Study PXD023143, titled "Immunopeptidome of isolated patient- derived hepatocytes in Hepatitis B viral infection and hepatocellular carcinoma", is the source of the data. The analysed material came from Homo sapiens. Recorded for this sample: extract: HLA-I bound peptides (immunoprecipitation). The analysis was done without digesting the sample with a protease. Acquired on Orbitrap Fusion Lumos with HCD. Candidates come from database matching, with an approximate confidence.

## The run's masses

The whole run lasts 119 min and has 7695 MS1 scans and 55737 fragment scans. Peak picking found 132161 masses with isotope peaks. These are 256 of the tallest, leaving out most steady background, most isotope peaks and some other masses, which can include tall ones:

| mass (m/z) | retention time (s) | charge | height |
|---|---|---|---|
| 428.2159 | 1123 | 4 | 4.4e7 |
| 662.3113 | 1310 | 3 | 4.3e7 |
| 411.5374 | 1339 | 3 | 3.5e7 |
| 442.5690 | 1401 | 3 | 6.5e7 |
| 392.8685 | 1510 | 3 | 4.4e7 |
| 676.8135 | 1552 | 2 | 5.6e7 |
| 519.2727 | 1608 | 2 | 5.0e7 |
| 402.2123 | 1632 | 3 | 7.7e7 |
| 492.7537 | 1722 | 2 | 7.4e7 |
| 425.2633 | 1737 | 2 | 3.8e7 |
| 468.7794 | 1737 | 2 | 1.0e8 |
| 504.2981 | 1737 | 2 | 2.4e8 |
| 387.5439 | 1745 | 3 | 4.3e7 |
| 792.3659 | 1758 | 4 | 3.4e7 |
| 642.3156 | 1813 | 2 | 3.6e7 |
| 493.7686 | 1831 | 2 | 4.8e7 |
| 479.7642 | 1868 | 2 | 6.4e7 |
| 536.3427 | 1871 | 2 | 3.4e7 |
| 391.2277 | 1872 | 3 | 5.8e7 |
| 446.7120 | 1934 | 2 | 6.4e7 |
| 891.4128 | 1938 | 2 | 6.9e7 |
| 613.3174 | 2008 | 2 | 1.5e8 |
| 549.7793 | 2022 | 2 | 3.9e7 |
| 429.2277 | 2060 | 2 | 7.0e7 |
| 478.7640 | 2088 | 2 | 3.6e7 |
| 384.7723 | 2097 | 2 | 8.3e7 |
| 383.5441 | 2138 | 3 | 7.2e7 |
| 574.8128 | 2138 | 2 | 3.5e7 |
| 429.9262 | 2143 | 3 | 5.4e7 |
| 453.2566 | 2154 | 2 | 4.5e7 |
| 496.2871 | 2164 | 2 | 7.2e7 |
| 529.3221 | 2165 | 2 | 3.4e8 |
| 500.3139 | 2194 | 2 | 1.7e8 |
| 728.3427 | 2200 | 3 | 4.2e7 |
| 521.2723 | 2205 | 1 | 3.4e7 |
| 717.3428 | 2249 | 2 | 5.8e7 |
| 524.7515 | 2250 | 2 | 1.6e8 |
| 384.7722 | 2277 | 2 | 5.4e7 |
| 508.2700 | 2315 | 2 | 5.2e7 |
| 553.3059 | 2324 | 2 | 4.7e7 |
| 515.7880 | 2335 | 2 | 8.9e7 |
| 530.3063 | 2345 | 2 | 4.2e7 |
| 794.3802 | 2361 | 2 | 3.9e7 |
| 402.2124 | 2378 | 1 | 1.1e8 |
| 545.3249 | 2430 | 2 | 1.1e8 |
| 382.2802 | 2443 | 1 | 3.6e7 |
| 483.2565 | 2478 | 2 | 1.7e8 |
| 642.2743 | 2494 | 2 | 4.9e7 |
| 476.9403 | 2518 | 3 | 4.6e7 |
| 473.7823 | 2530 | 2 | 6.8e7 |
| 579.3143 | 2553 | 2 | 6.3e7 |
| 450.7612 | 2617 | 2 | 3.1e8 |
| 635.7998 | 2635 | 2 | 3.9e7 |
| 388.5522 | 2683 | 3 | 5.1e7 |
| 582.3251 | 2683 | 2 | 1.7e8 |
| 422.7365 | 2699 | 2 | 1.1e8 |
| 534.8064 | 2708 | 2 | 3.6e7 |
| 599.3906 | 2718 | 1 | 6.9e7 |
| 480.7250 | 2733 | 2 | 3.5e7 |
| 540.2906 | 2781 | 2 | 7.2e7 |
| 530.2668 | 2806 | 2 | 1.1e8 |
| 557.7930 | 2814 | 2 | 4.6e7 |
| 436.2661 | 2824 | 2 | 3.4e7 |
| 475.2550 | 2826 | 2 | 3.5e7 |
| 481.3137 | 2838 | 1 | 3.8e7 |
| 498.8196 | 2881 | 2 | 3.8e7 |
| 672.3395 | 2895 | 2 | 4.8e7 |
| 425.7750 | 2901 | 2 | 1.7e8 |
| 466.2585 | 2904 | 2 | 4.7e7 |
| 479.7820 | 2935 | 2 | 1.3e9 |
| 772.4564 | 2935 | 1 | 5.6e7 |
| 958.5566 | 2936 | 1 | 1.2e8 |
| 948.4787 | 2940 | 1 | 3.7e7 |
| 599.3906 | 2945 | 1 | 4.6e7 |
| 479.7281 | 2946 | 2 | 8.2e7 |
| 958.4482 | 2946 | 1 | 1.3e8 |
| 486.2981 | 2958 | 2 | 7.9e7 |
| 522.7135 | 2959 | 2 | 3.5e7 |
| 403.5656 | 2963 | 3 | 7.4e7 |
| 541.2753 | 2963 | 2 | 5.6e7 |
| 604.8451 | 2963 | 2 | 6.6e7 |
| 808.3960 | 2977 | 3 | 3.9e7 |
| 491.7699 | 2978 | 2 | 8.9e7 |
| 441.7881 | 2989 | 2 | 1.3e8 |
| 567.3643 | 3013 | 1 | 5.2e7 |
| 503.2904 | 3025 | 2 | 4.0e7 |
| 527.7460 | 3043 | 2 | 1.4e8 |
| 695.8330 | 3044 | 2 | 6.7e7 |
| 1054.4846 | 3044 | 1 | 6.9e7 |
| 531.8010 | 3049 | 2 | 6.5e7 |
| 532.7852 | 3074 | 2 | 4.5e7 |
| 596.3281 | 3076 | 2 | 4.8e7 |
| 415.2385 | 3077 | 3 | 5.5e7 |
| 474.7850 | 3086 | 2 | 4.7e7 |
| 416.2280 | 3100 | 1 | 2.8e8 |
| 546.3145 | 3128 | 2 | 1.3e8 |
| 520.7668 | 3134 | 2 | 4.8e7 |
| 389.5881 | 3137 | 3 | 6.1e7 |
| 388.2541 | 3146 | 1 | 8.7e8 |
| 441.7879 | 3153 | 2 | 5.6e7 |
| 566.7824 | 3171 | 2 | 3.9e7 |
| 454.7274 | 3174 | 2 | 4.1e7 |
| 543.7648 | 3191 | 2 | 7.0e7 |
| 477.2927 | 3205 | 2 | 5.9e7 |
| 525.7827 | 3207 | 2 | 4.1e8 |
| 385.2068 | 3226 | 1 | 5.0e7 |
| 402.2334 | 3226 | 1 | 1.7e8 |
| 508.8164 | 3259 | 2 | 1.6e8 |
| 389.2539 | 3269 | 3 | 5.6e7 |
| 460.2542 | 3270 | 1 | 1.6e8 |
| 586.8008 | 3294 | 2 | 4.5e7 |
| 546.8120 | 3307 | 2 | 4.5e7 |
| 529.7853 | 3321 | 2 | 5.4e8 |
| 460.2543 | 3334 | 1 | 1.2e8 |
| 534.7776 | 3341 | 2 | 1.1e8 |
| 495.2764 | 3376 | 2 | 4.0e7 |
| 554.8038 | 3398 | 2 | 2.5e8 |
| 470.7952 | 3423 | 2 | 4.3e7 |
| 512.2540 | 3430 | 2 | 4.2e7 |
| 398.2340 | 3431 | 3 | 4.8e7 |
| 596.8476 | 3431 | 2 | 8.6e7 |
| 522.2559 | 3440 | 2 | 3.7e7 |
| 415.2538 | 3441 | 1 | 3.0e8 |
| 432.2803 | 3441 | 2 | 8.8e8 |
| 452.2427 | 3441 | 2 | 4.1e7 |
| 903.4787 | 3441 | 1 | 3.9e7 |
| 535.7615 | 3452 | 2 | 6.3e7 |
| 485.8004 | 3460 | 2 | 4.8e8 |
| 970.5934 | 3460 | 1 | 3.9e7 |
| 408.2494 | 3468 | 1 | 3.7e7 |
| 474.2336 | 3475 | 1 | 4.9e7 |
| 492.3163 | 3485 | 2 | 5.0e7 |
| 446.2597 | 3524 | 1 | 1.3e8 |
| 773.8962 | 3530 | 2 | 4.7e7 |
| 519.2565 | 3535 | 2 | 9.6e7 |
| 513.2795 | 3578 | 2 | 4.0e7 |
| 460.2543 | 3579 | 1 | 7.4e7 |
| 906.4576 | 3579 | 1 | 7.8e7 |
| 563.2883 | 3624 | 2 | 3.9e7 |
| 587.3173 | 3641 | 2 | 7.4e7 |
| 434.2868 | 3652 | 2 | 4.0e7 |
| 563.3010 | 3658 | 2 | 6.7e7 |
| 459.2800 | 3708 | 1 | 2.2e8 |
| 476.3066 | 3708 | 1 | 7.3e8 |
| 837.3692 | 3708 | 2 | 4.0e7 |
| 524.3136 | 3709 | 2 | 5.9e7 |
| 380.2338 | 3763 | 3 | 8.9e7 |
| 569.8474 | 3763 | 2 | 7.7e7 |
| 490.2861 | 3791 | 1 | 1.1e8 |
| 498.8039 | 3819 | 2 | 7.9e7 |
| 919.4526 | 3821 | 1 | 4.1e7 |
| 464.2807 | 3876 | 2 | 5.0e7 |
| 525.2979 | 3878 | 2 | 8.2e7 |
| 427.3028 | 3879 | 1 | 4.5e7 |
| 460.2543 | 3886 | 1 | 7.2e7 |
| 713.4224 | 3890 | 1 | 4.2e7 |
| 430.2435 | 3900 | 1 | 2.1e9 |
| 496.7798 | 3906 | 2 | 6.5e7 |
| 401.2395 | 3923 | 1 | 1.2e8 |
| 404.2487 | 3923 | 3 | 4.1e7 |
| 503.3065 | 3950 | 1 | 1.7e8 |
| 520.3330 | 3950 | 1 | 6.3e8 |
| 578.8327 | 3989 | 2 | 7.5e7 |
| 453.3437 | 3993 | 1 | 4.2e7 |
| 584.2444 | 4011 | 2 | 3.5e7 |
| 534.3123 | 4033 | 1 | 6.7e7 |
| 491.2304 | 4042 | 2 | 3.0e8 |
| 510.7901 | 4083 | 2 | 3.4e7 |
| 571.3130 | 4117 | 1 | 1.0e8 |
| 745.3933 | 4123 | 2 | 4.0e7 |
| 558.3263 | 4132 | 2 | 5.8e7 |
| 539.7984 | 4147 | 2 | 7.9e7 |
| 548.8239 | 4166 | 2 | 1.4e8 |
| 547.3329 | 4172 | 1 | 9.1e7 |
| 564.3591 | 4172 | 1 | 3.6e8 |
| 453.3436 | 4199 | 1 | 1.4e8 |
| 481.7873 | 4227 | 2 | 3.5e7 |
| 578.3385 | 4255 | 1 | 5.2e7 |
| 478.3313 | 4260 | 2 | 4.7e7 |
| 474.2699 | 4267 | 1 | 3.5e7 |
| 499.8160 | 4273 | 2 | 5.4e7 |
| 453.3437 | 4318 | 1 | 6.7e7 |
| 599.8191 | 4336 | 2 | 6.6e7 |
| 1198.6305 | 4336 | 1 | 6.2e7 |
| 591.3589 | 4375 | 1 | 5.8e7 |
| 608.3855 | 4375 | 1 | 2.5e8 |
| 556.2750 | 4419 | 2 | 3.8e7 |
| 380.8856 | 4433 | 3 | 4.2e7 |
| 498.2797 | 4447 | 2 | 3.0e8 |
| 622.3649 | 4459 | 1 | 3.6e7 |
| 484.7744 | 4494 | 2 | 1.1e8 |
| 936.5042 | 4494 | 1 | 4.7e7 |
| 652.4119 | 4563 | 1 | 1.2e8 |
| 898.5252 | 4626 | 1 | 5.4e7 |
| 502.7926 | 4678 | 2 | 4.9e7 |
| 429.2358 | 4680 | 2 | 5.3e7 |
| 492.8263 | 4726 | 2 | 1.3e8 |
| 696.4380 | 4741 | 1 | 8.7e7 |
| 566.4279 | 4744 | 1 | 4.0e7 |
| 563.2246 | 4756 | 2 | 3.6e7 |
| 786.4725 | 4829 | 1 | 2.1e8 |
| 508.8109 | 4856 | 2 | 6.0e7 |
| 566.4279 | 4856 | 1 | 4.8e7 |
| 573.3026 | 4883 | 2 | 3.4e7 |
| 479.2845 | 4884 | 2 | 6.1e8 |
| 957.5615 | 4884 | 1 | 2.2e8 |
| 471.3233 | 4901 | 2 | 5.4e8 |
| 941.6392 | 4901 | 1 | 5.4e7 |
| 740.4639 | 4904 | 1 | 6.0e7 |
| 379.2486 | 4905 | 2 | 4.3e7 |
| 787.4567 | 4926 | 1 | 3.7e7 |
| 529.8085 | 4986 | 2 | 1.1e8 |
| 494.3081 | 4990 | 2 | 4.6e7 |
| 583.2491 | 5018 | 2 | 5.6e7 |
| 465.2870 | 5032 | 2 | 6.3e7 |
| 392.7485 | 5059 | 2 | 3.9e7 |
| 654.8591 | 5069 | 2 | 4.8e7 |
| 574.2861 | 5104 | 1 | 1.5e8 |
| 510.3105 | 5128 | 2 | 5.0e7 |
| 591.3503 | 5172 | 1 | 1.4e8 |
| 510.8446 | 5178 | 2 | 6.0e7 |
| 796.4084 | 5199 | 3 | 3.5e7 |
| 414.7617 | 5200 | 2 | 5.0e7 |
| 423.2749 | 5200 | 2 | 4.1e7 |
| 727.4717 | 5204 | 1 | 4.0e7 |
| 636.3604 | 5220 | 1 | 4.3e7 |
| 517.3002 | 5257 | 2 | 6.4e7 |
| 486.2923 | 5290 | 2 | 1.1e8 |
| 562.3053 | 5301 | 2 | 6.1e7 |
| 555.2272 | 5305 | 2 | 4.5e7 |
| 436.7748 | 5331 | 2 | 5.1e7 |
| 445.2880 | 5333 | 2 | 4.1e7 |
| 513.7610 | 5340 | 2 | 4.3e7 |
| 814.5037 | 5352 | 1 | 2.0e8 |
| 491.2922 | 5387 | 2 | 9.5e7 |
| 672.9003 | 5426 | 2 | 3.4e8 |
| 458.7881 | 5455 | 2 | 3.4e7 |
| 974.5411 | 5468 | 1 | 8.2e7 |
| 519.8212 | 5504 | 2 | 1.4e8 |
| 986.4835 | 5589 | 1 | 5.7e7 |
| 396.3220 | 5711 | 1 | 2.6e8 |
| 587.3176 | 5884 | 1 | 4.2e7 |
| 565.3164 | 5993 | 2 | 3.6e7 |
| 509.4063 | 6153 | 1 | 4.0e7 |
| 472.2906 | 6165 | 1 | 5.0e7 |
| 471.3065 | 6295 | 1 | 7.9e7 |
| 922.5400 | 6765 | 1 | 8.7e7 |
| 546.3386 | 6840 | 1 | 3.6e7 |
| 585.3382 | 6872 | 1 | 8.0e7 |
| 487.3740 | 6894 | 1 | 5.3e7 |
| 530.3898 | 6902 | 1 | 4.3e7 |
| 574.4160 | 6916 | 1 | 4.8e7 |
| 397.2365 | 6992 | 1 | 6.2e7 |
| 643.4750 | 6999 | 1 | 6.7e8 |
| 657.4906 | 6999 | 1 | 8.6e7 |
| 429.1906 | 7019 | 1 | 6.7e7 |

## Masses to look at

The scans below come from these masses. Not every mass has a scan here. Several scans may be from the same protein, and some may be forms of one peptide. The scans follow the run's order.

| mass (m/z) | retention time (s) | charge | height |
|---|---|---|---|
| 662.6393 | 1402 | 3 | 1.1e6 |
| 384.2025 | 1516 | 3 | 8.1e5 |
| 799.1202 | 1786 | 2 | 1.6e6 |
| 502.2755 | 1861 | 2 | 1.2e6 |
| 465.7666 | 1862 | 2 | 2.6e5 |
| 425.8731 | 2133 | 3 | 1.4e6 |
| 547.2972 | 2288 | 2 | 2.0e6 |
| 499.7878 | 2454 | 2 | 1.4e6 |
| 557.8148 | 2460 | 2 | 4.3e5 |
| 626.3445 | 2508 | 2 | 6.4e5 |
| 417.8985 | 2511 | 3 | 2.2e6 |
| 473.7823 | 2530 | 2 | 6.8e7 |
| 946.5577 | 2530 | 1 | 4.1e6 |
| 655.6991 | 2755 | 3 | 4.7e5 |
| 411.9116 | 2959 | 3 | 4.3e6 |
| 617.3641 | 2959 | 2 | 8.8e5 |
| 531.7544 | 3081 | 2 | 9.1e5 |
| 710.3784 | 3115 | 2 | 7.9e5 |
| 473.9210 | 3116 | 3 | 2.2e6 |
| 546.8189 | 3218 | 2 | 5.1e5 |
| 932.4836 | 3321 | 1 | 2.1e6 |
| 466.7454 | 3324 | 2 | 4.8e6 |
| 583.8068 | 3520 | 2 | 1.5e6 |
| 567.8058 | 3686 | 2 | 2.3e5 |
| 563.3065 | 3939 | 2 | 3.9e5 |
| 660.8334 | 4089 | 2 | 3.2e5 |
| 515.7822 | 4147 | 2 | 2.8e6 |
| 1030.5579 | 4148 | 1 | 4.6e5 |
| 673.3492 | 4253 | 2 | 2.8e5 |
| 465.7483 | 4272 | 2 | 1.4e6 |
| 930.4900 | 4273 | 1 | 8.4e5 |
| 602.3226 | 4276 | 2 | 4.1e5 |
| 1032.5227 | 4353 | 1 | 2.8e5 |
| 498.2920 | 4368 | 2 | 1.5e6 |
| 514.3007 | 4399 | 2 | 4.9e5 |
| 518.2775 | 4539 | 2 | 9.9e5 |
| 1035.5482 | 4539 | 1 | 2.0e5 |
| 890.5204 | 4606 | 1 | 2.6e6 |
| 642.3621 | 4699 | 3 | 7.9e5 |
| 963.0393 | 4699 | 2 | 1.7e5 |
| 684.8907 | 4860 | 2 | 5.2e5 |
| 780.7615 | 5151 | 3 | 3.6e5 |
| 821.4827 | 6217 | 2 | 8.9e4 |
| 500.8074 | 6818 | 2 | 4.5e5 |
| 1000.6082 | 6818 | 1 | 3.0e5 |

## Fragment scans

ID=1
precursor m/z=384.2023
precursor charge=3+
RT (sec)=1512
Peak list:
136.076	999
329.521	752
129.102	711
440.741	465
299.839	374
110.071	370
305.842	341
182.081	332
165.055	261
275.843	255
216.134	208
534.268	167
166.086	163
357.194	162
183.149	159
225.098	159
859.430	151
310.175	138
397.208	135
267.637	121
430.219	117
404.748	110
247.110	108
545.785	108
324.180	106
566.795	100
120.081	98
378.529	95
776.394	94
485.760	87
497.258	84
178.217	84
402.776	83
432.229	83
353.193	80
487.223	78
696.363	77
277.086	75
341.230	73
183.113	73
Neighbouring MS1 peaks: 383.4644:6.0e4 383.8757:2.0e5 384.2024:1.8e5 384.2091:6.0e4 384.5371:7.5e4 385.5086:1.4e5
Matched peaks: 182.08 (y1+) | 310.18 (y2+) | 397.21 (y3+) | 534.27 (y4+) | 267.64 (y4++) | 324.18 (y5++) | 776.39 (y6+) | 859.43 (y7-CH4SO+) | 357.19 (b3-H2O+) | 487.22 (b4-NH3+) | 378.53 (precursor-NH3+++) | 353.19 (internal HSK) | 110.07 (imm H) | 136.08 (imm Y)
Ranked matches: {"KVM(ox)EIHSKY": "85%", "KVM(ox)ELHKSY": "15%"}
The evidence is split between these peptides.

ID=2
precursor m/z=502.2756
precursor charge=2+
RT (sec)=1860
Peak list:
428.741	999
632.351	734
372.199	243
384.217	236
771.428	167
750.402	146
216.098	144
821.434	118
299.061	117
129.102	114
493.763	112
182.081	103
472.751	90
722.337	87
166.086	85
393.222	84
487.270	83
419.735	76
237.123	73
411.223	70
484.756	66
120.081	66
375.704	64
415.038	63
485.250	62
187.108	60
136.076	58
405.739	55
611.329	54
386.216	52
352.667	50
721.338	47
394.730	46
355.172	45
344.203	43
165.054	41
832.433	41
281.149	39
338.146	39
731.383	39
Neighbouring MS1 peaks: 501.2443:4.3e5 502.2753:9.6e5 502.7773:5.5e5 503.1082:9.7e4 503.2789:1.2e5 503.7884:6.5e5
Matched peaks: 166.09 (y1+) | 237.12 (y2+) | 393.22 (y3+) | 632.35 (y6+) | 394.73 (y7++) | 216.10 (b2+) | 372.20 (b3+) | 611.33 (b6+) | 384.22 (b7++) | 419.74 (b8++) | 771.43 (y7-NH3+) | 386.22 (y7-NH3++) | 355.17 (b3-NH3+) | 750.40 (b7-NH3+) | 375.70 (b7-NH3++) | 821.43 (b8-NH3+) | 411.22 (b8-NH3++) | 344.20 (a3+) | 493.76 (precursor-NH3++) | 120.08 (imm F)
Ranked matches: {"SQRPAARAF": "99%"}

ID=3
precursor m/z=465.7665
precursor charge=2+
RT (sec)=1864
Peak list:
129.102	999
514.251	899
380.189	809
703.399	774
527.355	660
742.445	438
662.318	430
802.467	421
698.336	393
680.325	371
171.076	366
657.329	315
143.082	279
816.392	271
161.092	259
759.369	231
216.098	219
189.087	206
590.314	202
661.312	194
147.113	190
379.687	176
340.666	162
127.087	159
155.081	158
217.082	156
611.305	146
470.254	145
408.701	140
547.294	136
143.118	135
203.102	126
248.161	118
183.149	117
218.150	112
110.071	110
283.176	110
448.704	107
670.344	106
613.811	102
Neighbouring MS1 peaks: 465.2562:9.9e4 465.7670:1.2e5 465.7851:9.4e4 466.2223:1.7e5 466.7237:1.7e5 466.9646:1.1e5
Matched peaks: 147.11 (y1+) | 218.15 (y2+) | 527.36 (y5+) | 742.45 (y7+) | 189.09 (b2+) | 129.10 (y1-H2O+) | 171.08 (b2-H2O+) | 161.09 (a2+)
Ranked matches: {"TSSQPVIAK": "85%"}

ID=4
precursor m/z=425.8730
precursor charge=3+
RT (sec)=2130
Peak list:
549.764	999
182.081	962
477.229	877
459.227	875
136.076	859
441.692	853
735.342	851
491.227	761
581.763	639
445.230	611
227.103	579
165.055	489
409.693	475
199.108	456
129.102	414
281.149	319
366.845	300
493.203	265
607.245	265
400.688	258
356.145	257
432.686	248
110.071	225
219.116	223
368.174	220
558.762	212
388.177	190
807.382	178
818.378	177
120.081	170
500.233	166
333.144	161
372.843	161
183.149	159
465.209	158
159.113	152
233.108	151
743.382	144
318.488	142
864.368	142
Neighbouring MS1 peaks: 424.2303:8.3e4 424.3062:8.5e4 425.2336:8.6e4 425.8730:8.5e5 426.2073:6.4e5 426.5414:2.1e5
Matched peaks: 182.08 (y1+) | 281.15 (y2+) | 807.38 (y6+) | 581.76 (y9++) | 388.18 (y9+++) | 743.38 (y6-CH4SO+) | 549.76 (y9-CH4SO++) | 183.15 (a2+) | 356.15 (internal PEE) | 493.20 (internal PEEH) | 607.25 (internal PEEHN) | 735.34 (internal PEEHNK) | 110.07 (imm H) | 136.08 (imm Y)
Ranked matches: {"LPEEHNKM(ox)VY": "90%"}

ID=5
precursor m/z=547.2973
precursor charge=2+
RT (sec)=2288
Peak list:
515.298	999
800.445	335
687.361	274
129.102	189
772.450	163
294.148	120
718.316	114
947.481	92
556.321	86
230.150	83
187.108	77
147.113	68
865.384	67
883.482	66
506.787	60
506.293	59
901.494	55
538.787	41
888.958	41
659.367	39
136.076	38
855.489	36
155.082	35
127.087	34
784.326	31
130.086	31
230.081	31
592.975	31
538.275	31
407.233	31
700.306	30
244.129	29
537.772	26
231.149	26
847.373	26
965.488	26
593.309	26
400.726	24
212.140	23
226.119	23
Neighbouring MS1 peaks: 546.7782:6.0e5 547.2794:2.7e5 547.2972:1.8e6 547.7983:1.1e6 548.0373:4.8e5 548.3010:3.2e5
Matched peaks: 147.11 (y1+) | 294.15 (y2+) | 407.23 (y3+) | 538.28 (y4+) | 556.32 (b5+) | 687.36 (b6+) | 800.45 (b7+) | 400.73 (b7++) | 947.48 (b8+) | 129.10 (y1-H2O+) | 130.09 (y1-NH3+) | 230.15 (y2-CH4SO+) | 883.48 (b8-CH4SO+) | 659.37 (a6+) | 772.45 (a7+) | 515.30 (precursor-CH4SO++) | 538.79 (precursor-NH3++)
Ranked matches: {"RTQGLMIM(ox)K": "99%"}

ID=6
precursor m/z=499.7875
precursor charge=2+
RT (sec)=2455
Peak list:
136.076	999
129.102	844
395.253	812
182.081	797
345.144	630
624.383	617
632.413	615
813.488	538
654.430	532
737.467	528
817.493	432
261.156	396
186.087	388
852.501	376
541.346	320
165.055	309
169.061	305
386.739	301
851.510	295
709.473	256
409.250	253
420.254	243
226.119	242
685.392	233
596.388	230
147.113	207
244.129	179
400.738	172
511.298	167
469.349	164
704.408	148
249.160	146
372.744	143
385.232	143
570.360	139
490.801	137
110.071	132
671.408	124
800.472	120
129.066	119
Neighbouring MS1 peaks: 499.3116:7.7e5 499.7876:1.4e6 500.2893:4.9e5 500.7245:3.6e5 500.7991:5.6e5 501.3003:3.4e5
Matched peaks: 182.08 (y1+) | 345.14 (y2+) | 685.39 (y5+) | 813.49 (y6+) | 186.09 (b2+) | 541.35 (b5+) | 654.43 (b6+) | 817.49 (b7+) | 409.25 (b7++) | 169.06 (b2-NH3+) | 800.47 (b7-NH3+) | 400.74 (b7-NH3++) | 469.35 (internal KKVL) | 136.08 (imm Y)
Ranked matches: {"GQKKVLYY": "99%"}

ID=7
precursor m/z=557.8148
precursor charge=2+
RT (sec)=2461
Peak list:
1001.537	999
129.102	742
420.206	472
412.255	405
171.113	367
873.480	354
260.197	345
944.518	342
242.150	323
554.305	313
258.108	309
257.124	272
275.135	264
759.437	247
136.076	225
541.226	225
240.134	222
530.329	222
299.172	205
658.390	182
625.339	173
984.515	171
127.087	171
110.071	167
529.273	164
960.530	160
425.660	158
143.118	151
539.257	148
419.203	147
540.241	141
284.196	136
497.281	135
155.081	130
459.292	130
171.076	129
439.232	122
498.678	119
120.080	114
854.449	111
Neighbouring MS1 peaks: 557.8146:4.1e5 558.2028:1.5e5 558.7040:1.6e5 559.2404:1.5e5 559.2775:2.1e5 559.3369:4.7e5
Matched peaks: 260.20 (y2+) | 459.29 (y4+) | 530.33 (y5+) | 658.39 (y6+) | 759.44 (y7+) | 873.48 (y8+) | 944.52 (y9+) | 1001.54 (y10+) | 171.11 (b2+) | 242.15 (b3+) | 984.52 (y10-NH3+) | 439.23 (b5-H2O+) | 143.12 (a2+)
Ranked matches: {"IGANTQAAQKL": "99%"}

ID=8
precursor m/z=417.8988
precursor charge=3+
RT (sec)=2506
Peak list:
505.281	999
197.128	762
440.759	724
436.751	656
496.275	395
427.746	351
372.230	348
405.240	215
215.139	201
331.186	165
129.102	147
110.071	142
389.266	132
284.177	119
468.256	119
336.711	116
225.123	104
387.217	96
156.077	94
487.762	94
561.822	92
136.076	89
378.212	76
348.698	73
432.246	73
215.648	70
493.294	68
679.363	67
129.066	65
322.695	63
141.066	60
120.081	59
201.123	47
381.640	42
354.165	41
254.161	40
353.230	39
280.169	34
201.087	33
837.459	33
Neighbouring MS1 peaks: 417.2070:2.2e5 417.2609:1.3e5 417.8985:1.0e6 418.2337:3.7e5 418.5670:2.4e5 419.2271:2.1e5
Matched peaks: 156.08 (y1+) | 284.18 (y4++) | 348.70 (y5++) | 405.24 (y6++) | 440.76 (y7++) | 505.28 (y8++) | 561.82 (y9++) | 679.36 (y5-NH3+) | 432.25 (y7-NH3++) | 496.28 (y8-H2O++) | 225.12 (b2-H2O+) | 354.17 (b3-H2O+) | 215.14 (a2+) | 201.09 (internal EA) | 110.07 (imm H)
Ranked matches: {"ELEALERRVH": "99%"}

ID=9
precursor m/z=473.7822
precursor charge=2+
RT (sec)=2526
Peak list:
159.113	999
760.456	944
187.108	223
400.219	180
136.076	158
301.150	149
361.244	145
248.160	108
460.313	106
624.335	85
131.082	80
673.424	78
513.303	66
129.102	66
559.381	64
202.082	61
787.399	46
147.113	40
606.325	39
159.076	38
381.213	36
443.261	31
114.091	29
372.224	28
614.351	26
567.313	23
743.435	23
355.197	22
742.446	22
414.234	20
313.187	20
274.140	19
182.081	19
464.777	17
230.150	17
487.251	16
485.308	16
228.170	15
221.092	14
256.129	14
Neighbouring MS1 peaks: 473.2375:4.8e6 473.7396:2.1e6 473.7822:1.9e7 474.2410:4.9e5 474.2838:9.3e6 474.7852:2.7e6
Matched peaks: 147.11 (y1+) | 248.16 (y2+) | 361.24 (y3+) | 460.31 (y4+) | 559.38 (y5+) | 673.42 (y6+) | 760.46 (y7+) | 187.11 (b2+) | 274.14 (b3+) | 487.25 (b5+) | 129.10 (y1-H2O+) | 230.15 (y2-H2O+) | 742.45 (y7-H2O+) | 743.44 (y7-NH3+) | 256.13 (b3-H2O+) | 159.11 (a2+) | 464.78 (precursor-H2O++) | 202.08 (internal SN) | 301.15 (internal VSN) | 313.19 (internal NVV) | 400.22 (internal VSNV)
Ranked matches: {"SVSNVVITK": "99%"}
Looks chimeric with: SAYGSVKAY, 2+, precursor 473.24. Ions: 159.08 (b2+) | 182.08 (y1+) | 381.21 (y3+) | 567.31 (y5+) | 624.34 (y6+) | 787.40 (y7+)

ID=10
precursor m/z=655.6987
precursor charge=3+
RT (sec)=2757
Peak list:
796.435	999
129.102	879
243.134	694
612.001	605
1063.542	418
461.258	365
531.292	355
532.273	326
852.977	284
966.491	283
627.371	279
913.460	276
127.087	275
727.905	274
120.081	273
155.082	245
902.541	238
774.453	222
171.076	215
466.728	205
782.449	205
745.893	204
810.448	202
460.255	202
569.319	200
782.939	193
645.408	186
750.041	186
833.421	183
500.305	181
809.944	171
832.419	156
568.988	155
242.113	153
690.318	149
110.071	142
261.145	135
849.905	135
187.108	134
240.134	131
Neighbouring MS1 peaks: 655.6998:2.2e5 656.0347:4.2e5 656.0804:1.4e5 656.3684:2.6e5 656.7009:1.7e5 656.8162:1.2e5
Matched peaks: 261.15 (y2+) | 966.49 (y8+) | 1063.54 (y9+) | 532.27 (y9++) | 745.89 (y13++) | 809.94 (y14++) | 645.41 (b6+) | 774.45 (b7+) | 902.54 (b8+) | 500.31 (b9++) | 727.91 (b13++) | 796.44 (b14++) | 852.98 (b15++) | 243.13 (y2-H2O+) | 690.32 (internal PPQTEH) | 110.07 (imm H) | 120.08 (imm F) | 810.45 (y14++ isotope)
Ranked matches: {"FAKKAVEKPPQTEHIEL": "99%"}

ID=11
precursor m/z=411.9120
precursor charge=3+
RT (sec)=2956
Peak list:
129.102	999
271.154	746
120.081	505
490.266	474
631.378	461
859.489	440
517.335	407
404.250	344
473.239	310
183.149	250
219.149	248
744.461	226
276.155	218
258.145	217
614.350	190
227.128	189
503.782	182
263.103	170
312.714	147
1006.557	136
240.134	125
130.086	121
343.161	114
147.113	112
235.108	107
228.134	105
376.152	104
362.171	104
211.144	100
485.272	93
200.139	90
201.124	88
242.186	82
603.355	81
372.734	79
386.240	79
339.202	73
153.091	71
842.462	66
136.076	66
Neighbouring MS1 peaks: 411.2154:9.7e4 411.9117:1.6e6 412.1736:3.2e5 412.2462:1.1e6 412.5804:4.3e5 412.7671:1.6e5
Matched peaks: 147.11 (y1+) | 276.16 (y2+) | 404.25 (y3+) | 517.34 (y4+) | 631.38 (y5+) | 744.46 (y6+) | 372.73 (y6++) | 859.49 (y7+) | 1006.56 (y8+) | 503.78 (y8++) | 490.27 (b4+) | 603.36 (b5+) | 129.10 (y1-H2O+) | 130.09 (y1-NH3+) | 258.15 (y2-H2O+) | 386.24 (y3-H2O+) | 614.35 (y5-NH3+) | 842.46 (y7-NH3+) | 211.14 (b2-NH3+) | 473.24 (b4-NH3+) | 200.14 (internal IN-CO) | 228.13 (internal IN) | 235.11 (internal FD-CO) | 242.19 (internal LK) | 263.10 (internal FD) | 343.16 (internal DIN) | 362.17 (internal VFD) | 485.27 (internal NLKE) | 120.08 (imm F)
Ranked matches: {"KVFDINLKEK": "99%"}

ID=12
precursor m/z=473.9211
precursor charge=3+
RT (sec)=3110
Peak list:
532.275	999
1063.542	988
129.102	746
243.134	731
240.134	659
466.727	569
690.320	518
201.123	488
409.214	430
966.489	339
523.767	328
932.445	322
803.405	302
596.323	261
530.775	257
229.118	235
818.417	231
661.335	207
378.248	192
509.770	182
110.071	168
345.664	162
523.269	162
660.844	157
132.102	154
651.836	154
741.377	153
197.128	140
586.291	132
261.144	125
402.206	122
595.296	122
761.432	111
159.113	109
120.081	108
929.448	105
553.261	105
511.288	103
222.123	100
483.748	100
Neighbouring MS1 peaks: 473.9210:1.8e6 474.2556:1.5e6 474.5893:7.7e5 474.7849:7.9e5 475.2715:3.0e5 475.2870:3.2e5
Against scan 10, the neutral mass is about 545.33 Da lighter. Shared peaks include scan 10's y2+, y8+, y9+ and y9++. Shifted by that mass, divided by the ion's charge: scan 10's b7+ to 229.12 (b2+ here), b14++ to 523.77 (b9++ here).
Matched peaks: 132.10 (y1+) | 261.14 (y2+) | 511.29 (y4+) | 741.38 (y6+) | 966.49 (y8+) | 483.75 (y8++) | 1063.54 (y9+) | 532.28 (y9++) | 596.32 (y10++) | 660.84 (y11++) | 229.12 (b2+) | 523.77 (b9++) | 243.13 (y2-H2O+) | 523.27 (y9-H2O++) | 651.84 (y11-H2O++) | 201.12 (a2+) | 553.26 (internal PPQTE) | 690.32 (internal PPQTEH) | 110.07 (imm H)
Ranked matches: {"VEKPPQTEHIEL": "99%"}

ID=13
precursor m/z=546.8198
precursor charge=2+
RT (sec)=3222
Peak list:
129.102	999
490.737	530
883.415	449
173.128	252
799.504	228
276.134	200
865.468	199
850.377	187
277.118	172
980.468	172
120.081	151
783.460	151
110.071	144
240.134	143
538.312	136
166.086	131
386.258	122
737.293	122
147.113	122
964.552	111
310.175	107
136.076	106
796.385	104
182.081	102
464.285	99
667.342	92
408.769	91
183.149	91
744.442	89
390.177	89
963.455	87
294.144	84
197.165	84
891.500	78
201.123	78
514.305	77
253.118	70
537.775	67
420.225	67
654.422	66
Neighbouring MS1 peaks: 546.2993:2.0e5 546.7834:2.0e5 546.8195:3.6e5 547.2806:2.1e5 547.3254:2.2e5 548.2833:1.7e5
Matched peaks: 182.08 (y1+) | 310.18 (y2+) | 865.47 (y7+) | 654.42 (b6+) | 783.46 (b7+) | 538.31 (precursor-NH3++) | 136.08 (imm Y)
Ranked matches: {"KVAELLEKY": "85%", "KLLLEGEKY": "10%"}
The evidence is split between these peptides.
Looks chimeric with: LPSELERSY, 2+, precursor 547.28. Ions: 667.34 (y5+) | 796.39 (y6+) | 883.42 (y7+) | 980.47 (y8+)

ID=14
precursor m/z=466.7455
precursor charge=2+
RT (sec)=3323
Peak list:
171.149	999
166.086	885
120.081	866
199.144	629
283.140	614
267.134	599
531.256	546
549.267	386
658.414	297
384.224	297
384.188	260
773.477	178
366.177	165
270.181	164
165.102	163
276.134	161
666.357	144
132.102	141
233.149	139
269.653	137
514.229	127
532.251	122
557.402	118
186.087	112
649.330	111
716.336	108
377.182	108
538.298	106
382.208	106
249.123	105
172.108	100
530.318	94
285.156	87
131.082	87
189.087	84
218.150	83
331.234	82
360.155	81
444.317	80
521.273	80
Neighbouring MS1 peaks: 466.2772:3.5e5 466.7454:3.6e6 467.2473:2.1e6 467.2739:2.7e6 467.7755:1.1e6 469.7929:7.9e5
Matched peaks: 166.09 (y1+) | 267.13 (y2+) | 549.27 (y5+) | 199.14 (b2+) | 270.18 (b3+) | 384.22 (b4+) | 538.30 (b6+) | 666.36 (b7+) | 249.12 (y2-H2O+) | 377.18 (y3-H2O+) | 531.26 (y5-H2O+) | 716.34 (y7-H2O+) | 521.27 (b6-NH3+) | 649.33 (b7-NH3+) | 171.15 (a2+) | 186.09 (internal AN) | 283.14 (internal ANP) | 285.16 (internal VAN) | 382.21 (internal VANP) | 384.19 (internal PGQT) | 120.08 (imm F)
Ranked matches: {"VVANPGQTF": "99%"}

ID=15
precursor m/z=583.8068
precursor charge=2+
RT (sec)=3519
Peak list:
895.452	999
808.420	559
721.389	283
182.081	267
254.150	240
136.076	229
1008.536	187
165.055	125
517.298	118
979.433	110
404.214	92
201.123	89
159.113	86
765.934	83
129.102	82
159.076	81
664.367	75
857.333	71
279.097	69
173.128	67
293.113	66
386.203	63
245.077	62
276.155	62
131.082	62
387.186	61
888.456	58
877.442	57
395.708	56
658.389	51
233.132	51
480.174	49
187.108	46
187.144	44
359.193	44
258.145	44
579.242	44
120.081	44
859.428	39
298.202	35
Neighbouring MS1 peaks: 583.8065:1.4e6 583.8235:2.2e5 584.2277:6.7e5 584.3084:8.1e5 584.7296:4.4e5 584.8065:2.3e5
Matched peaks: 276.16 (y2+) | 404.21 (y3+) | 517.30 (y4+) | 664.37 (y5+) | 721.39 (y6+) | 808.42 (y7+) | 895.45 (y8+) | 1008.54 (y9+) | 159.08 (b2+) | 359.19 (b4+) | 129.10 (y1-H2O+) | 258.15 (y2-H2O+) | 386.20 (y3-H2O+) | 387.19 (y3-NH3+) | 395.71 (y7-H2O++) | 877.44 (y8-H2O+) | 254.15 (b3-H2O+) | 131.08 (a2+) | 173.13 (internal LS-CO) | 201.12 (internal LS) | 120.08 (imm F)
Ranked matches: {"GTLSSGFLQEK": "99%"}

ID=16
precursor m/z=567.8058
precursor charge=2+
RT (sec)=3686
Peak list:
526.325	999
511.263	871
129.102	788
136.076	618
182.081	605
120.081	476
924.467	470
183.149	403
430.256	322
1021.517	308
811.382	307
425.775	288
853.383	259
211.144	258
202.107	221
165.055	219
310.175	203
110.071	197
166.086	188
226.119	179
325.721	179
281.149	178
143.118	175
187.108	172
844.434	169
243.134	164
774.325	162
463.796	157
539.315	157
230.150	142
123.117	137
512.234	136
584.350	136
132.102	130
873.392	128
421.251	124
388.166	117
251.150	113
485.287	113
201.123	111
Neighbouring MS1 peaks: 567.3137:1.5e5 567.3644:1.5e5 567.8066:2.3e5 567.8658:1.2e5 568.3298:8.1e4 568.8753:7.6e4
Matched peaks: 182.08 (y1+) | 310.18 (y2+) | 811.38 (y7+) | 924.47 (y8+) | 1021.52 (y9+) | 511.26 (y9++) | 211.14 (b2+) | 183.15 (a2+) | 512.23 (internal PLDGE) | 136.08 (imm Y)
Ranked matches: {"LPLDGETVKY": "99%"}

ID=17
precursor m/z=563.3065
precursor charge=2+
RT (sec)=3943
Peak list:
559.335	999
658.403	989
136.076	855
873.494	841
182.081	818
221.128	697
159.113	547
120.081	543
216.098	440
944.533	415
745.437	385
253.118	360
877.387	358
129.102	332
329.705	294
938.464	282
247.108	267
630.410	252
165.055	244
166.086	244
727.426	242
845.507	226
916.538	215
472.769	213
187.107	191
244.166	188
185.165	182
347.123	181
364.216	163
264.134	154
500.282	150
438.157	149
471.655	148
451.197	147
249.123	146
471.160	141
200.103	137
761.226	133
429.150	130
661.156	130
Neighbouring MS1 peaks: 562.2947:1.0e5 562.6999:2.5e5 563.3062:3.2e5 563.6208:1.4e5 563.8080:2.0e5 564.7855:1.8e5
Matched peaks: 182.08 (y1+) | 253.12 (y2+) | 559.34 (b5+) | 658.40 (b6+) | 329.71 (b6++) | 745.44 (b7+) | 873.49 (b8+) | 944.53 (b9+) | 472.77 (b9++) | 727.43 (b7-H2O+) | 364.22 (b7-H2O++) | 630.41 (a6+) | 916.54 (a9+) | 159.11 (internal VS-CO) | 187.11 (internal VS) | 200.10 (internal QA) | 216.10 (internal SQ) | 120.08 (imm F) | 136.08 (imm Y)
Ranked matches: {"RAFALVSQAY": "99%"}

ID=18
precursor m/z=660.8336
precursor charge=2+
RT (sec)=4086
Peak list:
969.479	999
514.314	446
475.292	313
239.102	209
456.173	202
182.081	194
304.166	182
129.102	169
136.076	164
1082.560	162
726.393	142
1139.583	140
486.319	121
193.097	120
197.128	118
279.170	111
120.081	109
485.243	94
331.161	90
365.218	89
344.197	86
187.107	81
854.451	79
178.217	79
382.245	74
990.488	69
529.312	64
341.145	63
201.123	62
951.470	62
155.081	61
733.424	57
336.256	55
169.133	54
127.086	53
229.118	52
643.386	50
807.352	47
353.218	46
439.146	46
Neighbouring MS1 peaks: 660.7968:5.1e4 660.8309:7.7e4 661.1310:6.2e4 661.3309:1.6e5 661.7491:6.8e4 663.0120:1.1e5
Matched peaks: 182.08 (y1+) | 239.10 (y2+) | 807.35 (y7+) | 514.31 (b4+) | 726.39 (b6+) | 854.45 (b7+) | 969.48 (b8+) | 485.24 (b8++) | 1082.56 (b9+) | 1139.58 (b10+) | 951.47 (b8-H2O+) | 486.32 (a4+) | 201.12 (internal DI-CO) | 229.12 (internal DI) | 341.15 (internal PDQ) | 456.17 (internal PDQD) | 120.08 (imm F) | 136.08 (imm Y)
Ranked matches: {"RPFIPDQDIGY": "99%"}

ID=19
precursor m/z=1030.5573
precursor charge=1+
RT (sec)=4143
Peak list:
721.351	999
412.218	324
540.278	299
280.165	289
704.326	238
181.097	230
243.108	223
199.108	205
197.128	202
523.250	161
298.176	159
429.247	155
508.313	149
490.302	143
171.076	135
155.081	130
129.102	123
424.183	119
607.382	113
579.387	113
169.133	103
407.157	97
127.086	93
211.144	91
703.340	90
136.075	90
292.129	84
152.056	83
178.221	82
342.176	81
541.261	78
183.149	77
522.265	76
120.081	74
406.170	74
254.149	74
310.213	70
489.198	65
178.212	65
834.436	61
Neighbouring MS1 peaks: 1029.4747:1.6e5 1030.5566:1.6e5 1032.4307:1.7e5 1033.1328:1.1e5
Matched peaks: 424.18 (y3+) | 523.25 (y4+) | 721.35 (y6+) | 834.44 (y7+) | 197.13 (b2+) | 310.21 (b3+) | 508.31 (b5+) | 607.38 (b6+) | 292.13 (y2-H2O+) | 406.17 (y3-H2O+) | 703.34 (y6-H2O+) | 704.33 (y6-NH3+) | 490.30 (b5-H2O+) | 169.13 (a2+) | 579.39 (a6+) | 181.10 (internal PT-H2O) | 183.15 (internal PI-CO) | 199.11 (internal PT) | 211.14 (internal PI) | 243.11 (internal NQ) | 280.17 (internal PTV-H2O) | 298.18 (internal PTV) | 342.18 (internal VNQ) | 412.22 (internal PTVN) | 540.28 (internal PTVNQ) | 136.08 (imm Y)
Ranked matches: {"VPIPTVNQY": "99%"}

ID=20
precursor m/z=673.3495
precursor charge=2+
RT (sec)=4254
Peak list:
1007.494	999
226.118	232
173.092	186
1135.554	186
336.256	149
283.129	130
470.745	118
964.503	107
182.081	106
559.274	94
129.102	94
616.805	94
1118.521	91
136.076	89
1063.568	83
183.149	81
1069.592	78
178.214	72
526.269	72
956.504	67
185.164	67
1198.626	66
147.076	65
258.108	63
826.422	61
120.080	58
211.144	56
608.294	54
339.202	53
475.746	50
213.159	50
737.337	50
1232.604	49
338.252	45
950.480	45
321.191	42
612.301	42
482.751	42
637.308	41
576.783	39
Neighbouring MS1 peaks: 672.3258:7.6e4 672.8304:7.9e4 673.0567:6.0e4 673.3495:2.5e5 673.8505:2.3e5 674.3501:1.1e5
Matched peaks: 182.08 (y1+) | 283.13 (y2+) | 1007.49 (y8+) | 1135.55 (y9+) | 1232.60 (y10+) | 616.81 (y10++) | 211.14 (b2+) | 339.20 (b3+) | 964.50 (b8+) | 482.75 (b8++) | 1063.57 (b9+) | 1118.52 (y9-NH3+) | 559.27 (y9-H2O++) | 608.29 (y10-NH3++) | 321.19 (b3-H2O+) | 183.15 (a2+) | 226.12 (internal PQ) | 136.08 (imm Y)
Ranked matches: {"LPQPWRADVTY": "99%"}

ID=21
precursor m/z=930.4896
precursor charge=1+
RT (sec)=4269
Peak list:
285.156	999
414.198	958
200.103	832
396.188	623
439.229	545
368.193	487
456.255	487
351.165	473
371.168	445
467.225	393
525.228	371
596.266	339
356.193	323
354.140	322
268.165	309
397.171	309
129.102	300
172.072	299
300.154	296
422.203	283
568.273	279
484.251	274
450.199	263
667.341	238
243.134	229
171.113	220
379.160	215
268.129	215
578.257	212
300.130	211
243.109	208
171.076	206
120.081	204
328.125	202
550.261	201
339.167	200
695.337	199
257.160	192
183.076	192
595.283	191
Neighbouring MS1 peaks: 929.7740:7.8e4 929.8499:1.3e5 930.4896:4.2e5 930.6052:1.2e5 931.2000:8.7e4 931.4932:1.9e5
Matched peaks: 200.10 (b2+) | 371.17 (b4+) | 484.25 (b5+) | 354.14 (b4-NH3+) | 467.23 (b5-NH3+) | 595.28 (b6-H2O+) | 596.27 (b6-NH3+) | 695.34 (b7-NH3+) | 456.26 (a5+) | 285.16 (internal NGL) | 300.13 (internal QNG) | 300.15 (internal GLE) | 414.20 (internal NGLE)
Ranked matches: {"AQNGLEVSL": "85%"}

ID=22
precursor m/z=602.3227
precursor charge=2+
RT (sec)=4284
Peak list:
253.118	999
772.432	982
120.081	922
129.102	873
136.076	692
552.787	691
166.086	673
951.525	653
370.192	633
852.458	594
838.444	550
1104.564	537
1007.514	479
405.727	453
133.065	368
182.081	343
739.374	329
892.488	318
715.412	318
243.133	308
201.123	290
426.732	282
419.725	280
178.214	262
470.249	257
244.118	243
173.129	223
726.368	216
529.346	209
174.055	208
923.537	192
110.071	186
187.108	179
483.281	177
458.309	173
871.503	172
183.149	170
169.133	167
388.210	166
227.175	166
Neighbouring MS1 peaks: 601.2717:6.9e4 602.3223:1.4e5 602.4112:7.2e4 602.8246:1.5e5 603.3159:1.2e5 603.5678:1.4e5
Matched peaks: 166.09 (y1+) | 253.12 (y2+) | 892.49 (y7+) | 1007.51 (y8+) | 1104.56 (y9+) | 552.79 (y9++) | 838.44 (b7+) | 419.73 (b7++) | 951.53 (b8+) | 169.13 (a2+) | 739.37 (internal PDQREI) | 120.08 (imm F)
Ranked matches: {"VPDQREIISF": "99%"}

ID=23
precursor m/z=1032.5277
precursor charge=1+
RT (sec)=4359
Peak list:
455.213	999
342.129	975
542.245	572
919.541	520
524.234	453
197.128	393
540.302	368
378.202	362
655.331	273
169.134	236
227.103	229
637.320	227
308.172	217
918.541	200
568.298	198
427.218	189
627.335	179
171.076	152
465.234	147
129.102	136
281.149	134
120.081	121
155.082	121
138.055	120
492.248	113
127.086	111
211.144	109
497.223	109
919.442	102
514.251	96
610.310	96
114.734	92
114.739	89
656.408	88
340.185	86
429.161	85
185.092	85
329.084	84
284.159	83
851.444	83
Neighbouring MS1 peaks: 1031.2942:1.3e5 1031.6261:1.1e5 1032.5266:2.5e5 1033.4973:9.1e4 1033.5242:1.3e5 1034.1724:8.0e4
Matched peaks: 281.15 (y2+) | 378.20 (y3+) | 465.23 (y4+) | 919.44 (y8+) | 211.14 (b2+) | 340.19 (b3+) | 455.21 (b4+) | 568.30 (b5+) | 655.33 (b6+) | 851.44 (b8+) | 637.32 (b6-H2O+) | 427.22 (a4+) | 540.30 (a5+) | 627.34 (a6+) | 284.16 (internal SPV) | 342.13 (internal PED) | 542.25 (internal PEDLS)
Ranked matches: {"IPEDLSPVY": "99%"}

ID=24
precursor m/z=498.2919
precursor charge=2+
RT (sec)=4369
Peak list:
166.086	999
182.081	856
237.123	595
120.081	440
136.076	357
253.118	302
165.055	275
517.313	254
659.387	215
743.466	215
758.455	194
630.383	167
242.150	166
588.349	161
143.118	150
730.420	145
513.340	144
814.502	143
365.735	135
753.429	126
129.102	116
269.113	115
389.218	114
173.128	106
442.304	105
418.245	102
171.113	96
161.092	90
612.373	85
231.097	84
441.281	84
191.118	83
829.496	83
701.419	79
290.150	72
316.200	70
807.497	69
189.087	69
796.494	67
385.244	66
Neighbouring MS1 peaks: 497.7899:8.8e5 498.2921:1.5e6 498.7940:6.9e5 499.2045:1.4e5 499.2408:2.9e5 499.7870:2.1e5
Matched peaks: 182.08 (y1+) | 253.12 (y2+) | 807.50 (y7+) | 189.09 (b2+) | 630.38 (b6+) | 743.47 (b7+) | 814.50 (b8+) | 612.37 (b6-H2O+) | 796.49 (b8-H2O+) | 161.09 (a2+) | 385.24 (internal SLLA) | 442.30 (internal IKSL) | 136.08 (imm Y)
Ranked matches: {"TSIKSLLAY": "99%"}
Looks chimeric with: IQKAFAVAF, 2+, precursor 497.79. Ions: 166.09 (y1+) | 237.12 (y2+) | 242.15 (b2+) | 441.28 (b4+) | 588.35 (b5+) | 659.39 (b6+) | 753.43 (y7+) | 758.46 (b7+) | 829.50 (b8+)

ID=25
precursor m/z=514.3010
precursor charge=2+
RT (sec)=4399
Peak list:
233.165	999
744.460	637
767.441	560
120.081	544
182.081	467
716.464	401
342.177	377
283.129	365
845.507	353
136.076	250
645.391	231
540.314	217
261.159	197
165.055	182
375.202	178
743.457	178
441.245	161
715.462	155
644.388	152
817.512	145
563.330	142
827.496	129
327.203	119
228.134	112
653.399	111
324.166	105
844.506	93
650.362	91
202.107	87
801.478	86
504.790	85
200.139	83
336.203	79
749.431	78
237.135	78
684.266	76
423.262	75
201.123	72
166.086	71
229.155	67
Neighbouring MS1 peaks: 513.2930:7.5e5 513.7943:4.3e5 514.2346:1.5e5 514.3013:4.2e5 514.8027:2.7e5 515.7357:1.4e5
Matched peaks: 342.18 (y3+) | 441.25 (y4+) | 540.31 (y5+) | 653.40 (y6+) | 327.20 (y6++) | 767.44 (y7+) | 261.16 (b2+) | 375.20 (b3+) | 324.17 (y3-H2O+) | 749.43 (y7-H2O+) | 233.17 (a2+) | 200.14 (internal IN-CO) | 228.13 (internal IN) | 237.14 (internal VH) | 336.20 (internal VVH) | 120.08 (imm F)
Ranked matches: {"FINIVVHSV": "99%"}

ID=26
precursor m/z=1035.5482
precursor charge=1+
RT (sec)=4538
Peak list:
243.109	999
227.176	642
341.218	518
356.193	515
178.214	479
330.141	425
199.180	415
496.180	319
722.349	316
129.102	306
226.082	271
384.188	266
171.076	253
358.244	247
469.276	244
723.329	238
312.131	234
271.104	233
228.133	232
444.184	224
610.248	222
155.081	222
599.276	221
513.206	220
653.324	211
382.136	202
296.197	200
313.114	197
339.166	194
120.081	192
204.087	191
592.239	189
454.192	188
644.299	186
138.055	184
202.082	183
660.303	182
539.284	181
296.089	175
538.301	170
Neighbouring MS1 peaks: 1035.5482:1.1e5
Matched peaks: 227.18 (b2+) | 341.22 (b3+) | 469.28 (b4+) | 538.30 (b5-H2O+) | 539.28 (b5-NH3+) | 653.32 (b6-NH3+) | 199.18 (a2+) | 312.13 (internal NQS-H2O) | 330.14 (internal NQS) | 356.19 (internal LNQ) | 444.18 (internal NQSN) | 120.08 (imm F)
Ranked matches: {"ILNQSNSIF": "90%"}

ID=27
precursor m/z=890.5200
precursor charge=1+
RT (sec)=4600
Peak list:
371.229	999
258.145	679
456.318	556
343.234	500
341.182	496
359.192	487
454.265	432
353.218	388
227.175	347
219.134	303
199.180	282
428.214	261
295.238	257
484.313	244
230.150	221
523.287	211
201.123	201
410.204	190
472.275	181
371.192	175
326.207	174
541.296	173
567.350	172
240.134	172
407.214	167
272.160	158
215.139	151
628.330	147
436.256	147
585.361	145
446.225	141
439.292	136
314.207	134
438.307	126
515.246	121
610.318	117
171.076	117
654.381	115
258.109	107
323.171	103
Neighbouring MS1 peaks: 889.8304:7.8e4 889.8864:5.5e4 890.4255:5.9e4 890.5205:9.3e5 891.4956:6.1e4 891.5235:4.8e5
Matched peaks: 219.13 (y2+) | 407.21 (y4+) | 227.18 (b2+) | 314.21 (b3+) | 371.23 (b4+) | 484.31 (b5+) | 585.36 (b6+) | 201.12 (y2-H2O+) | 353.22 (b4-H2O+) | 567.35 (b6-H2O+) | 654.38 (b7-H2O+) | 199.18 (a2+) | 343.23 (a4+) | 456.32 (a5+) | 240.13 (internal LSG-H2O) | 258.15 (internal LSG) | 272.16 (internal GIT) | 359.19 (internal SGIT)
Ranked matches: {"ILSGITSSL": "70%", "ISGITLSTV": "30%"}
The evidence is split between these peptides.

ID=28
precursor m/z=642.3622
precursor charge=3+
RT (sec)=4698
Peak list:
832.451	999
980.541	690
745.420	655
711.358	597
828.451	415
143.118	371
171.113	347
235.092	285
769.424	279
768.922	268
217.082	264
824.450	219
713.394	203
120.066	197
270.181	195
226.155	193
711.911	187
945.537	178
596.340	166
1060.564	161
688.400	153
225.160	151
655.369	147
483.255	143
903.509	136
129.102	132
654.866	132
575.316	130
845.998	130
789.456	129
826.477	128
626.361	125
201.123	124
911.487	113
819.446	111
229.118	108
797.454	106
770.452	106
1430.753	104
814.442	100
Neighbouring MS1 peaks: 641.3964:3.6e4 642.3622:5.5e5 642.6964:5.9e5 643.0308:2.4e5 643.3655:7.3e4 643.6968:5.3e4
Matched peaks: 120.07 (y1+) | 235.09 (y2+) | 575.32 (y5+) | 688.40 (y6+) | 745.42 (y7+) | 832.45 (y8+) | 945.54 (y9+) | 1060.56 (y10+) | 1430.75 (y14+) | 828.45 (y16++) | 171.11 (b2+) | 270.18 (b3+) | 980.54 (b10+) | 789.46 (b16++) | 846.00 (b17++) | 903.51 (b18++) | 217.08 (y2-H2O+) | 814.44 (y8-H2O+) | 819.45 (y16-H2O++) | 143.12 (a2+) | 201.12 (internal LS) | 226.16 (internal PK) | 229.12 (internal LD) | 483.26 (internal PKEGA) | 596.34 (internal PKEGAL)
Ranked matches: {"GLVPKEGALDLSGLRAIDT": "99%"}

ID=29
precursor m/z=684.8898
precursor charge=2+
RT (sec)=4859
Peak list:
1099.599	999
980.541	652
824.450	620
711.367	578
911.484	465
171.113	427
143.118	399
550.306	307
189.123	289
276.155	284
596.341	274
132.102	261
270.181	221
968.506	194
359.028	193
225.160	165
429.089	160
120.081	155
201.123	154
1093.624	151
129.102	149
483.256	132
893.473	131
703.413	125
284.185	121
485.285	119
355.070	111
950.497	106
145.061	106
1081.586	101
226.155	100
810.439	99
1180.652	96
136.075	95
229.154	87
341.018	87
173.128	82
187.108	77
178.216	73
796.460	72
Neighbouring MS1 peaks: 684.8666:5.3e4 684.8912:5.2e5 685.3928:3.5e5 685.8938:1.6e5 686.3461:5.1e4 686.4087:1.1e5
Compared with scan 28, the neutral mass is about 556.30 Da lighter. Recurring here: that scan's b2+, b3+ and b10+. Moved by the same mass, divided by the ion's charge: that scan's y6+ to 132.10 (y1+ here), y7+ to 189.12 (y2+ here), y8+ to 276.16 (y3+ here), y16++ to 550.31 (y11++ here).
Matched peaks: 132.10 (y1+) | 189.12 (y2+) | 276.16 (y3+) | 1099.60 (y11+) | 550.31 (y11++) | 171.11 (b2+) | 270.18 (b3+) | 980.54 (b10+) | 1093.62 (b11+) | 1180.65 (b12+) | 1081.59 (y11-H2O+) | 143.12 (a2+) | 145.06 (internal SG) | 173.13 (internal LS-CO) | 201.12 (internal LS) | 226.16 (internal PK) | 483.26 (internal PKEGA) | 596.34 (internal PKEGAL)
Ranked matches: {"GLVPKEGALDLSGL": "90%"}

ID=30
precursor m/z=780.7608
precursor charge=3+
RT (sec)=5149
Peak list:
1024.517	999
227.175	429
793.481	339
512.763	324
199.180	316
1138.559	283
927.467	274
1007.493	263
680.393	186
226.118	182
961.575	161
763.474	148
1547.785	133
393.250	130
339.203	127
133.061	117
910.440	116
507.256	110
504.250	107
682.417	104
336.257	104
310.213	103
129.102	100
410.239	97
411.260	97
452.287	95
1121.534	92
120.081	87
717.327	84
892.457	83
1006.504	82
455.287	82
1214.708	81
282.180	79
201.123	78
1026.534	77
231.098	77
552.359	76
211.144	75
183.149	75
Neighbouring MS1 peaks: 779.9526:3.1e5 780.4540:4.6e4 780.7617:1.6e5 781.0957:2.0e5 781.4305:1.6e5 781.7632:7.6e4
Matched peaks: 133.06 (y1+) | 717.33 (y7+) | 927.47 (y9+) | 1024.52 (y10+) | 512.76 (y10++) | 1138.56 (y11+) | 1547.79 (y15+) | 227.18 (b2+) | 455.29 (b4+) | 680.39 (b7+) | 793.48 (b8+) | 961.58 (b10+) | 910.44 (y9-NH3+) | 1006.50 (y10-H2O+) | 1007.49 (y10-NH3+) | 504.25 (y10-NH3++) | 1121.53 (y11-NH3+) | 199.18 (a2+) | 183.15 (internal LP-CO) | 211.14 (internal LP) | 226.12 (internal PGA) | 282.18 (internal ALP) | 339.20 (internal PGAL) | 410.24 (internal PALQ)
Ranked matches: {"ILLDPGALPALQNPPIRGGEGQN": "90%"}

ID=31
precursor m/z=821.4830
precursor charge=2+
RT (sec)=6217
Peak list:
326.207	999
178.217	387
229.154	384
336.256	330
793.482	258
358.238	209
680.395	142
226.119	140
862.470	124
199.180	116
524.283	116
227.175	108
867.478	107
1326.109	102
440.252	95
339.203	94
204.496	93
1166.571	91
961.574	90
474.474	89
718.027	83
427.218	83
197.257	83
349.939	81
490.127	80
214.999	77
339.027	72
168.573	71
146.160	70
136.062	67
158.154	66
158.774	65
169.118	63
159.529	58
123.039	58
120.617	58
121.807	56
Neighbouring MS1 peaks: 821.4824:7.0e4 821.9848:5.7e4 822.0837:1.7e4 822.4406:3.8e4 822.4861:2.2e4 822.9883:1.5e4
Compared with scan 30, this peptide measures about 698.31 Da lighter. The peaks in common include scan 30's b2+, b7+, b8+ and b10+. Shifted by that mass: scan 30's y9+ to 229.15 (y2+ here), y10+ to 326.21 (y3+ here), y11+ to 440.25 (y4+ here).
Matched peaks: 229.15 (y2+) | 326.21 (y3+) | 440.25 (y4+) | 227.18 (b2+) | 680.40 (b7+) | 793.48 (b8+) | 961.57 (b10+) | 199.18 (a2+) | 226.12 (internal PGA) | 339.20 (internal PGAL) | 524.28 (internal PALQN)
Ranked matches: {"ILLDPGALPALQNPPI": "90%"}

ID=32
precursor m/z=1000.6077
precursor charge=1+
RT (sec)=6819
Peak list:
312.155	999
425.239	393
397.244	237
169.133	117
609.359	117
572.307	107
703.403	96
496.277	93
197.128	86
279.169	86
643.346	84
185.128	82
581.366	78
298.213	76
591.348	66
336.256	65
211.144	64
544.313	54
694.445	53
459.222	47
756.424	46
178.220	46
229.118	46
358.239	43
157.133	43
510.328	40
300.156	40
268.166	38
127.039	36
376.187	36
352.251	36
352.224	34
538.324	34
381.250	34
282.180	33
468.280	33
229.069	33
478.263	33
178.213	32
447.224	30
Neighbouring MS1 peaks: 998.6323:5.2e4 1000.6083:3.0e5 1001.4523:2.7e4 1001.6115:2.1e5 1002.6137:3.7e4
Matched peaks: 279.17 (y2+) | 312.16 (b3+) | 425.24 (b4+) | 538.32 (b5+) | 609.36 (b6+) | 591.35 (b6-H2O+) | 397.24 (a4+) | 510.33 (a5+) | 581.37 (a6+) | 157.13 (internal LA-CO) | 185.13 (internal LA) | 298.21 (internal ILA)
Ranked matches: {"(pyro)-QTVILALIF": "90%"}

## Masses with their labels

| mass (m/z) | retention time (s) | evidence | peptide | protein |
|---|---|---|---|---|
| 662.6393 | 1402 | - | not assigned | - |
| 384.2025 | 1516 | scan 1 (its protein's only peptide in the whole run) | KVM(ox)EIHSKY | HDAC4 (rests on one peptide) |
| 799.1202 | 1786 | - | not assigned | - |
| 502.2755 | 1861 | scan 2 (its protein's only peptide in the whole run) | SQRPAARAF | HGH1 (rests on one peptide) |
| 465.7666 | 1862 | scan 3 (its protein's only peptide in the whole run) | TSSQPVIAK | MAP3K4 (rests on one peptide) |
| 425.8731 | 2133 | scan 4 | LPEEHNKM(ox)VY | LBP |
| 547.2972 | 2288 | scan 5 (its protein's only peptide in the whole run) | RTQGLMIM(ox)K | RIPK1 (rests on one peptide) |
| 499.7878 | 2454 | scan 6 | GQKKVLYY | RALGAPB |
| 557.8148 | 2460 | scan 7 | IGANTQAAQKL | CES1 |
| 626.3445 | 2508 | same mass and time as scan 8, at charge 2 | ELEALERRVH | PCK2 |
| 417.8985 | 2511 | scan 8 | ELEALERRVH | PCK2 |
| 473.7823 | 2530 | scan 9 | SVSNVVITK | EPS15 |
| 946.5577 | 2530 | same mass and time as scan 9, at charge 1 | SVSNVVITK | EPS15 |
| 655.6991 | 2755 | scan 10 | FAKKAVEKPPQTEHIEL | CES1 |
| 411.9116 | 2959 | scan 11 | KVFDINLKEK | MNDA |
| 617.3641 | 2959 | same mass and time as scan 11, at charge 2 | KVFDINLKEK | MNDA |
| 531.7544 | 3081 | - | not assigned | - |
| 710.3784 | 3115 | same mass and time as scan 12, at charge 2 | VEKPPQTEHIEL | CES1 |
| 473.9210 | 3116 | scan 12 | VEKPPQTEHIEL | CES1 |
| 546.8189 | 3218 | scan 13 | KVAELLEKY | FAM83H |
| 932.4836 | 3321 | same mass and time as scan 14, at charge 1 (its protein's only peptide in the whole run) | VVANPGQTF | HYAL1 (rests on one peptide) |
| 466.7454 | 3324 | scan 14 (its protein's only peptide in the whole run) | VVANPGQTF | HYAL1 (rests on one peptide) |
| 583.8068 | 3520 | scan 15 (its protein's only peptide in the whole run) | GTLSSGFLQEK | CD160 (rests on one peptide) |
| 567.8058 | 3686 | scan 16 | LPLDGETVKY | RALGAPB |
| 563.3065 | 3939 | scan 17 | RAFALVSQAY | COPS8 |
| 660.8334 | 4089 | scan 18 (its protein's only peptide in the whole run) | RPFIPDQDIGY | CCM2L (rests on one peptide) |
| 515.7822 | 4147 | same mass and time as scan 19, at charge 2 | VPIPTVNQY | SOAT1 |
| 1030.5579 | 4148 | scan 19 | VPIPTVNQY | SOAT1 |
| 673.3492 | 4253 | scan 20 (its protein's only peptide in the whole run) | LPQPWRADVTY | IDUA (rests on one peptide) |
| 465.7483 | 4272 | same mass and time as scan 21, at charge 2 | AQNGLEVSL | EPS15 |
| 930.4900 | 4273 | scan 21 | AQNGLEVSL | EPS15 |
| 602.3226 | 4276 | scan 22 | VPDQREIISF | PCK2 |
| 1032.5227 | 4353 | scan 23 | IPEDLSPVY | SPAG9 |
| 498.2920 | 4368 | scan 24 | TSIKSLLAY | MNDA |
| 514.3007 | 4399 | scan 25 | FINIVVHSV | FMNL3 (or a close relative) |
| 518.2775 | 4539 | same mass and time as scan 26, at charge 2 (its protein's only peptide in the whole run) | ILNQSNSIF | VKORC1 (rests on one peptide) |
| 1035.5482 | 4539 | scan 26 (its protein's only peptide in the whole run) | ILNQSNSIF | VKORC1 (rests on one peptide) |
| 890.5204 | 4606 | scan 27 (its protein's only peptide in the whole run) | ILSGITSSL (uncertain) | AQP1, if the peptide is right (rests on one peptide) |
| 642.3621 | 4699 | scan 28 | GLVPKEGALDLSGLRAIDT | PCK2 |
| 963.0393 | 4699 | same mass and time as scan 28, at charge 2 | GLVPKEGALDLSGLRAIDT | PCK2 |
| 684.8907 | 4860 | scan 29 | GLVPKEGALDLSGL | PCK2 |
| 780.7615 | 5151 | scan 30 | ILLDPGALPALQNPPIRGGEGQN | TGFBR3 |
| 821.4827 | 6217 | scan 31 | ILLDPGALPALQNPPI | TGFBR3 |
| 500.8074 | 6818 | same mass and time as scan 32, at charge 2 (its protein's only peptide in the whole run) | (pyro)-QTVILALIF | DLL3 (rests on one peptide) |
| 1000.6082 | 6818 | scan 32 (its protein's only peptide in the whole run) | (pyro)-QTVILALIF | DLL3 (rests on one peptide) |

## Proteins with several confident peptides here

- Scans 6 and 16: 2 peptides of Ral GTPase-activating protein subunit beta (RALGAPB, Q86X10). These scans cover residues 76-85 and 1247-1254 of its 1494 residues.
- Scans 7, 10 and 12: 3 peptides of Liver carboxylesterase 1 (CES1, P23141). These scans cover residues 529-539 and 551-567 of its 567 residues.
- Scans 8, 22, 28 and 29: 4 peptides of Phosphoenolpyruvate carboxykinase [GTP], mitochondrial (PCK2, Q16822). These scans cover residues 240-249, 574-592 and 629-638 of its 640 residues.
- Scans 9 and 21: 2 peptides of Epidermal growth factor receptor substrate 15 (EPS15, P42566). These scans cover residues 83-91 and 746-754 of its 896 residues.
- Scans 11 and 24: 2 peptides of Myeloid cell nuclear differentiation antigen (MNDA, P41218). These scans cover residues 23-31 and 250-259 of its 407 residues.
- Scans 30 and 31: 2 peptides of Transforming growth factor beta receptor type 3 (TGFBR3, Q03167). These scans cover residues 376-398 of its 851 residues.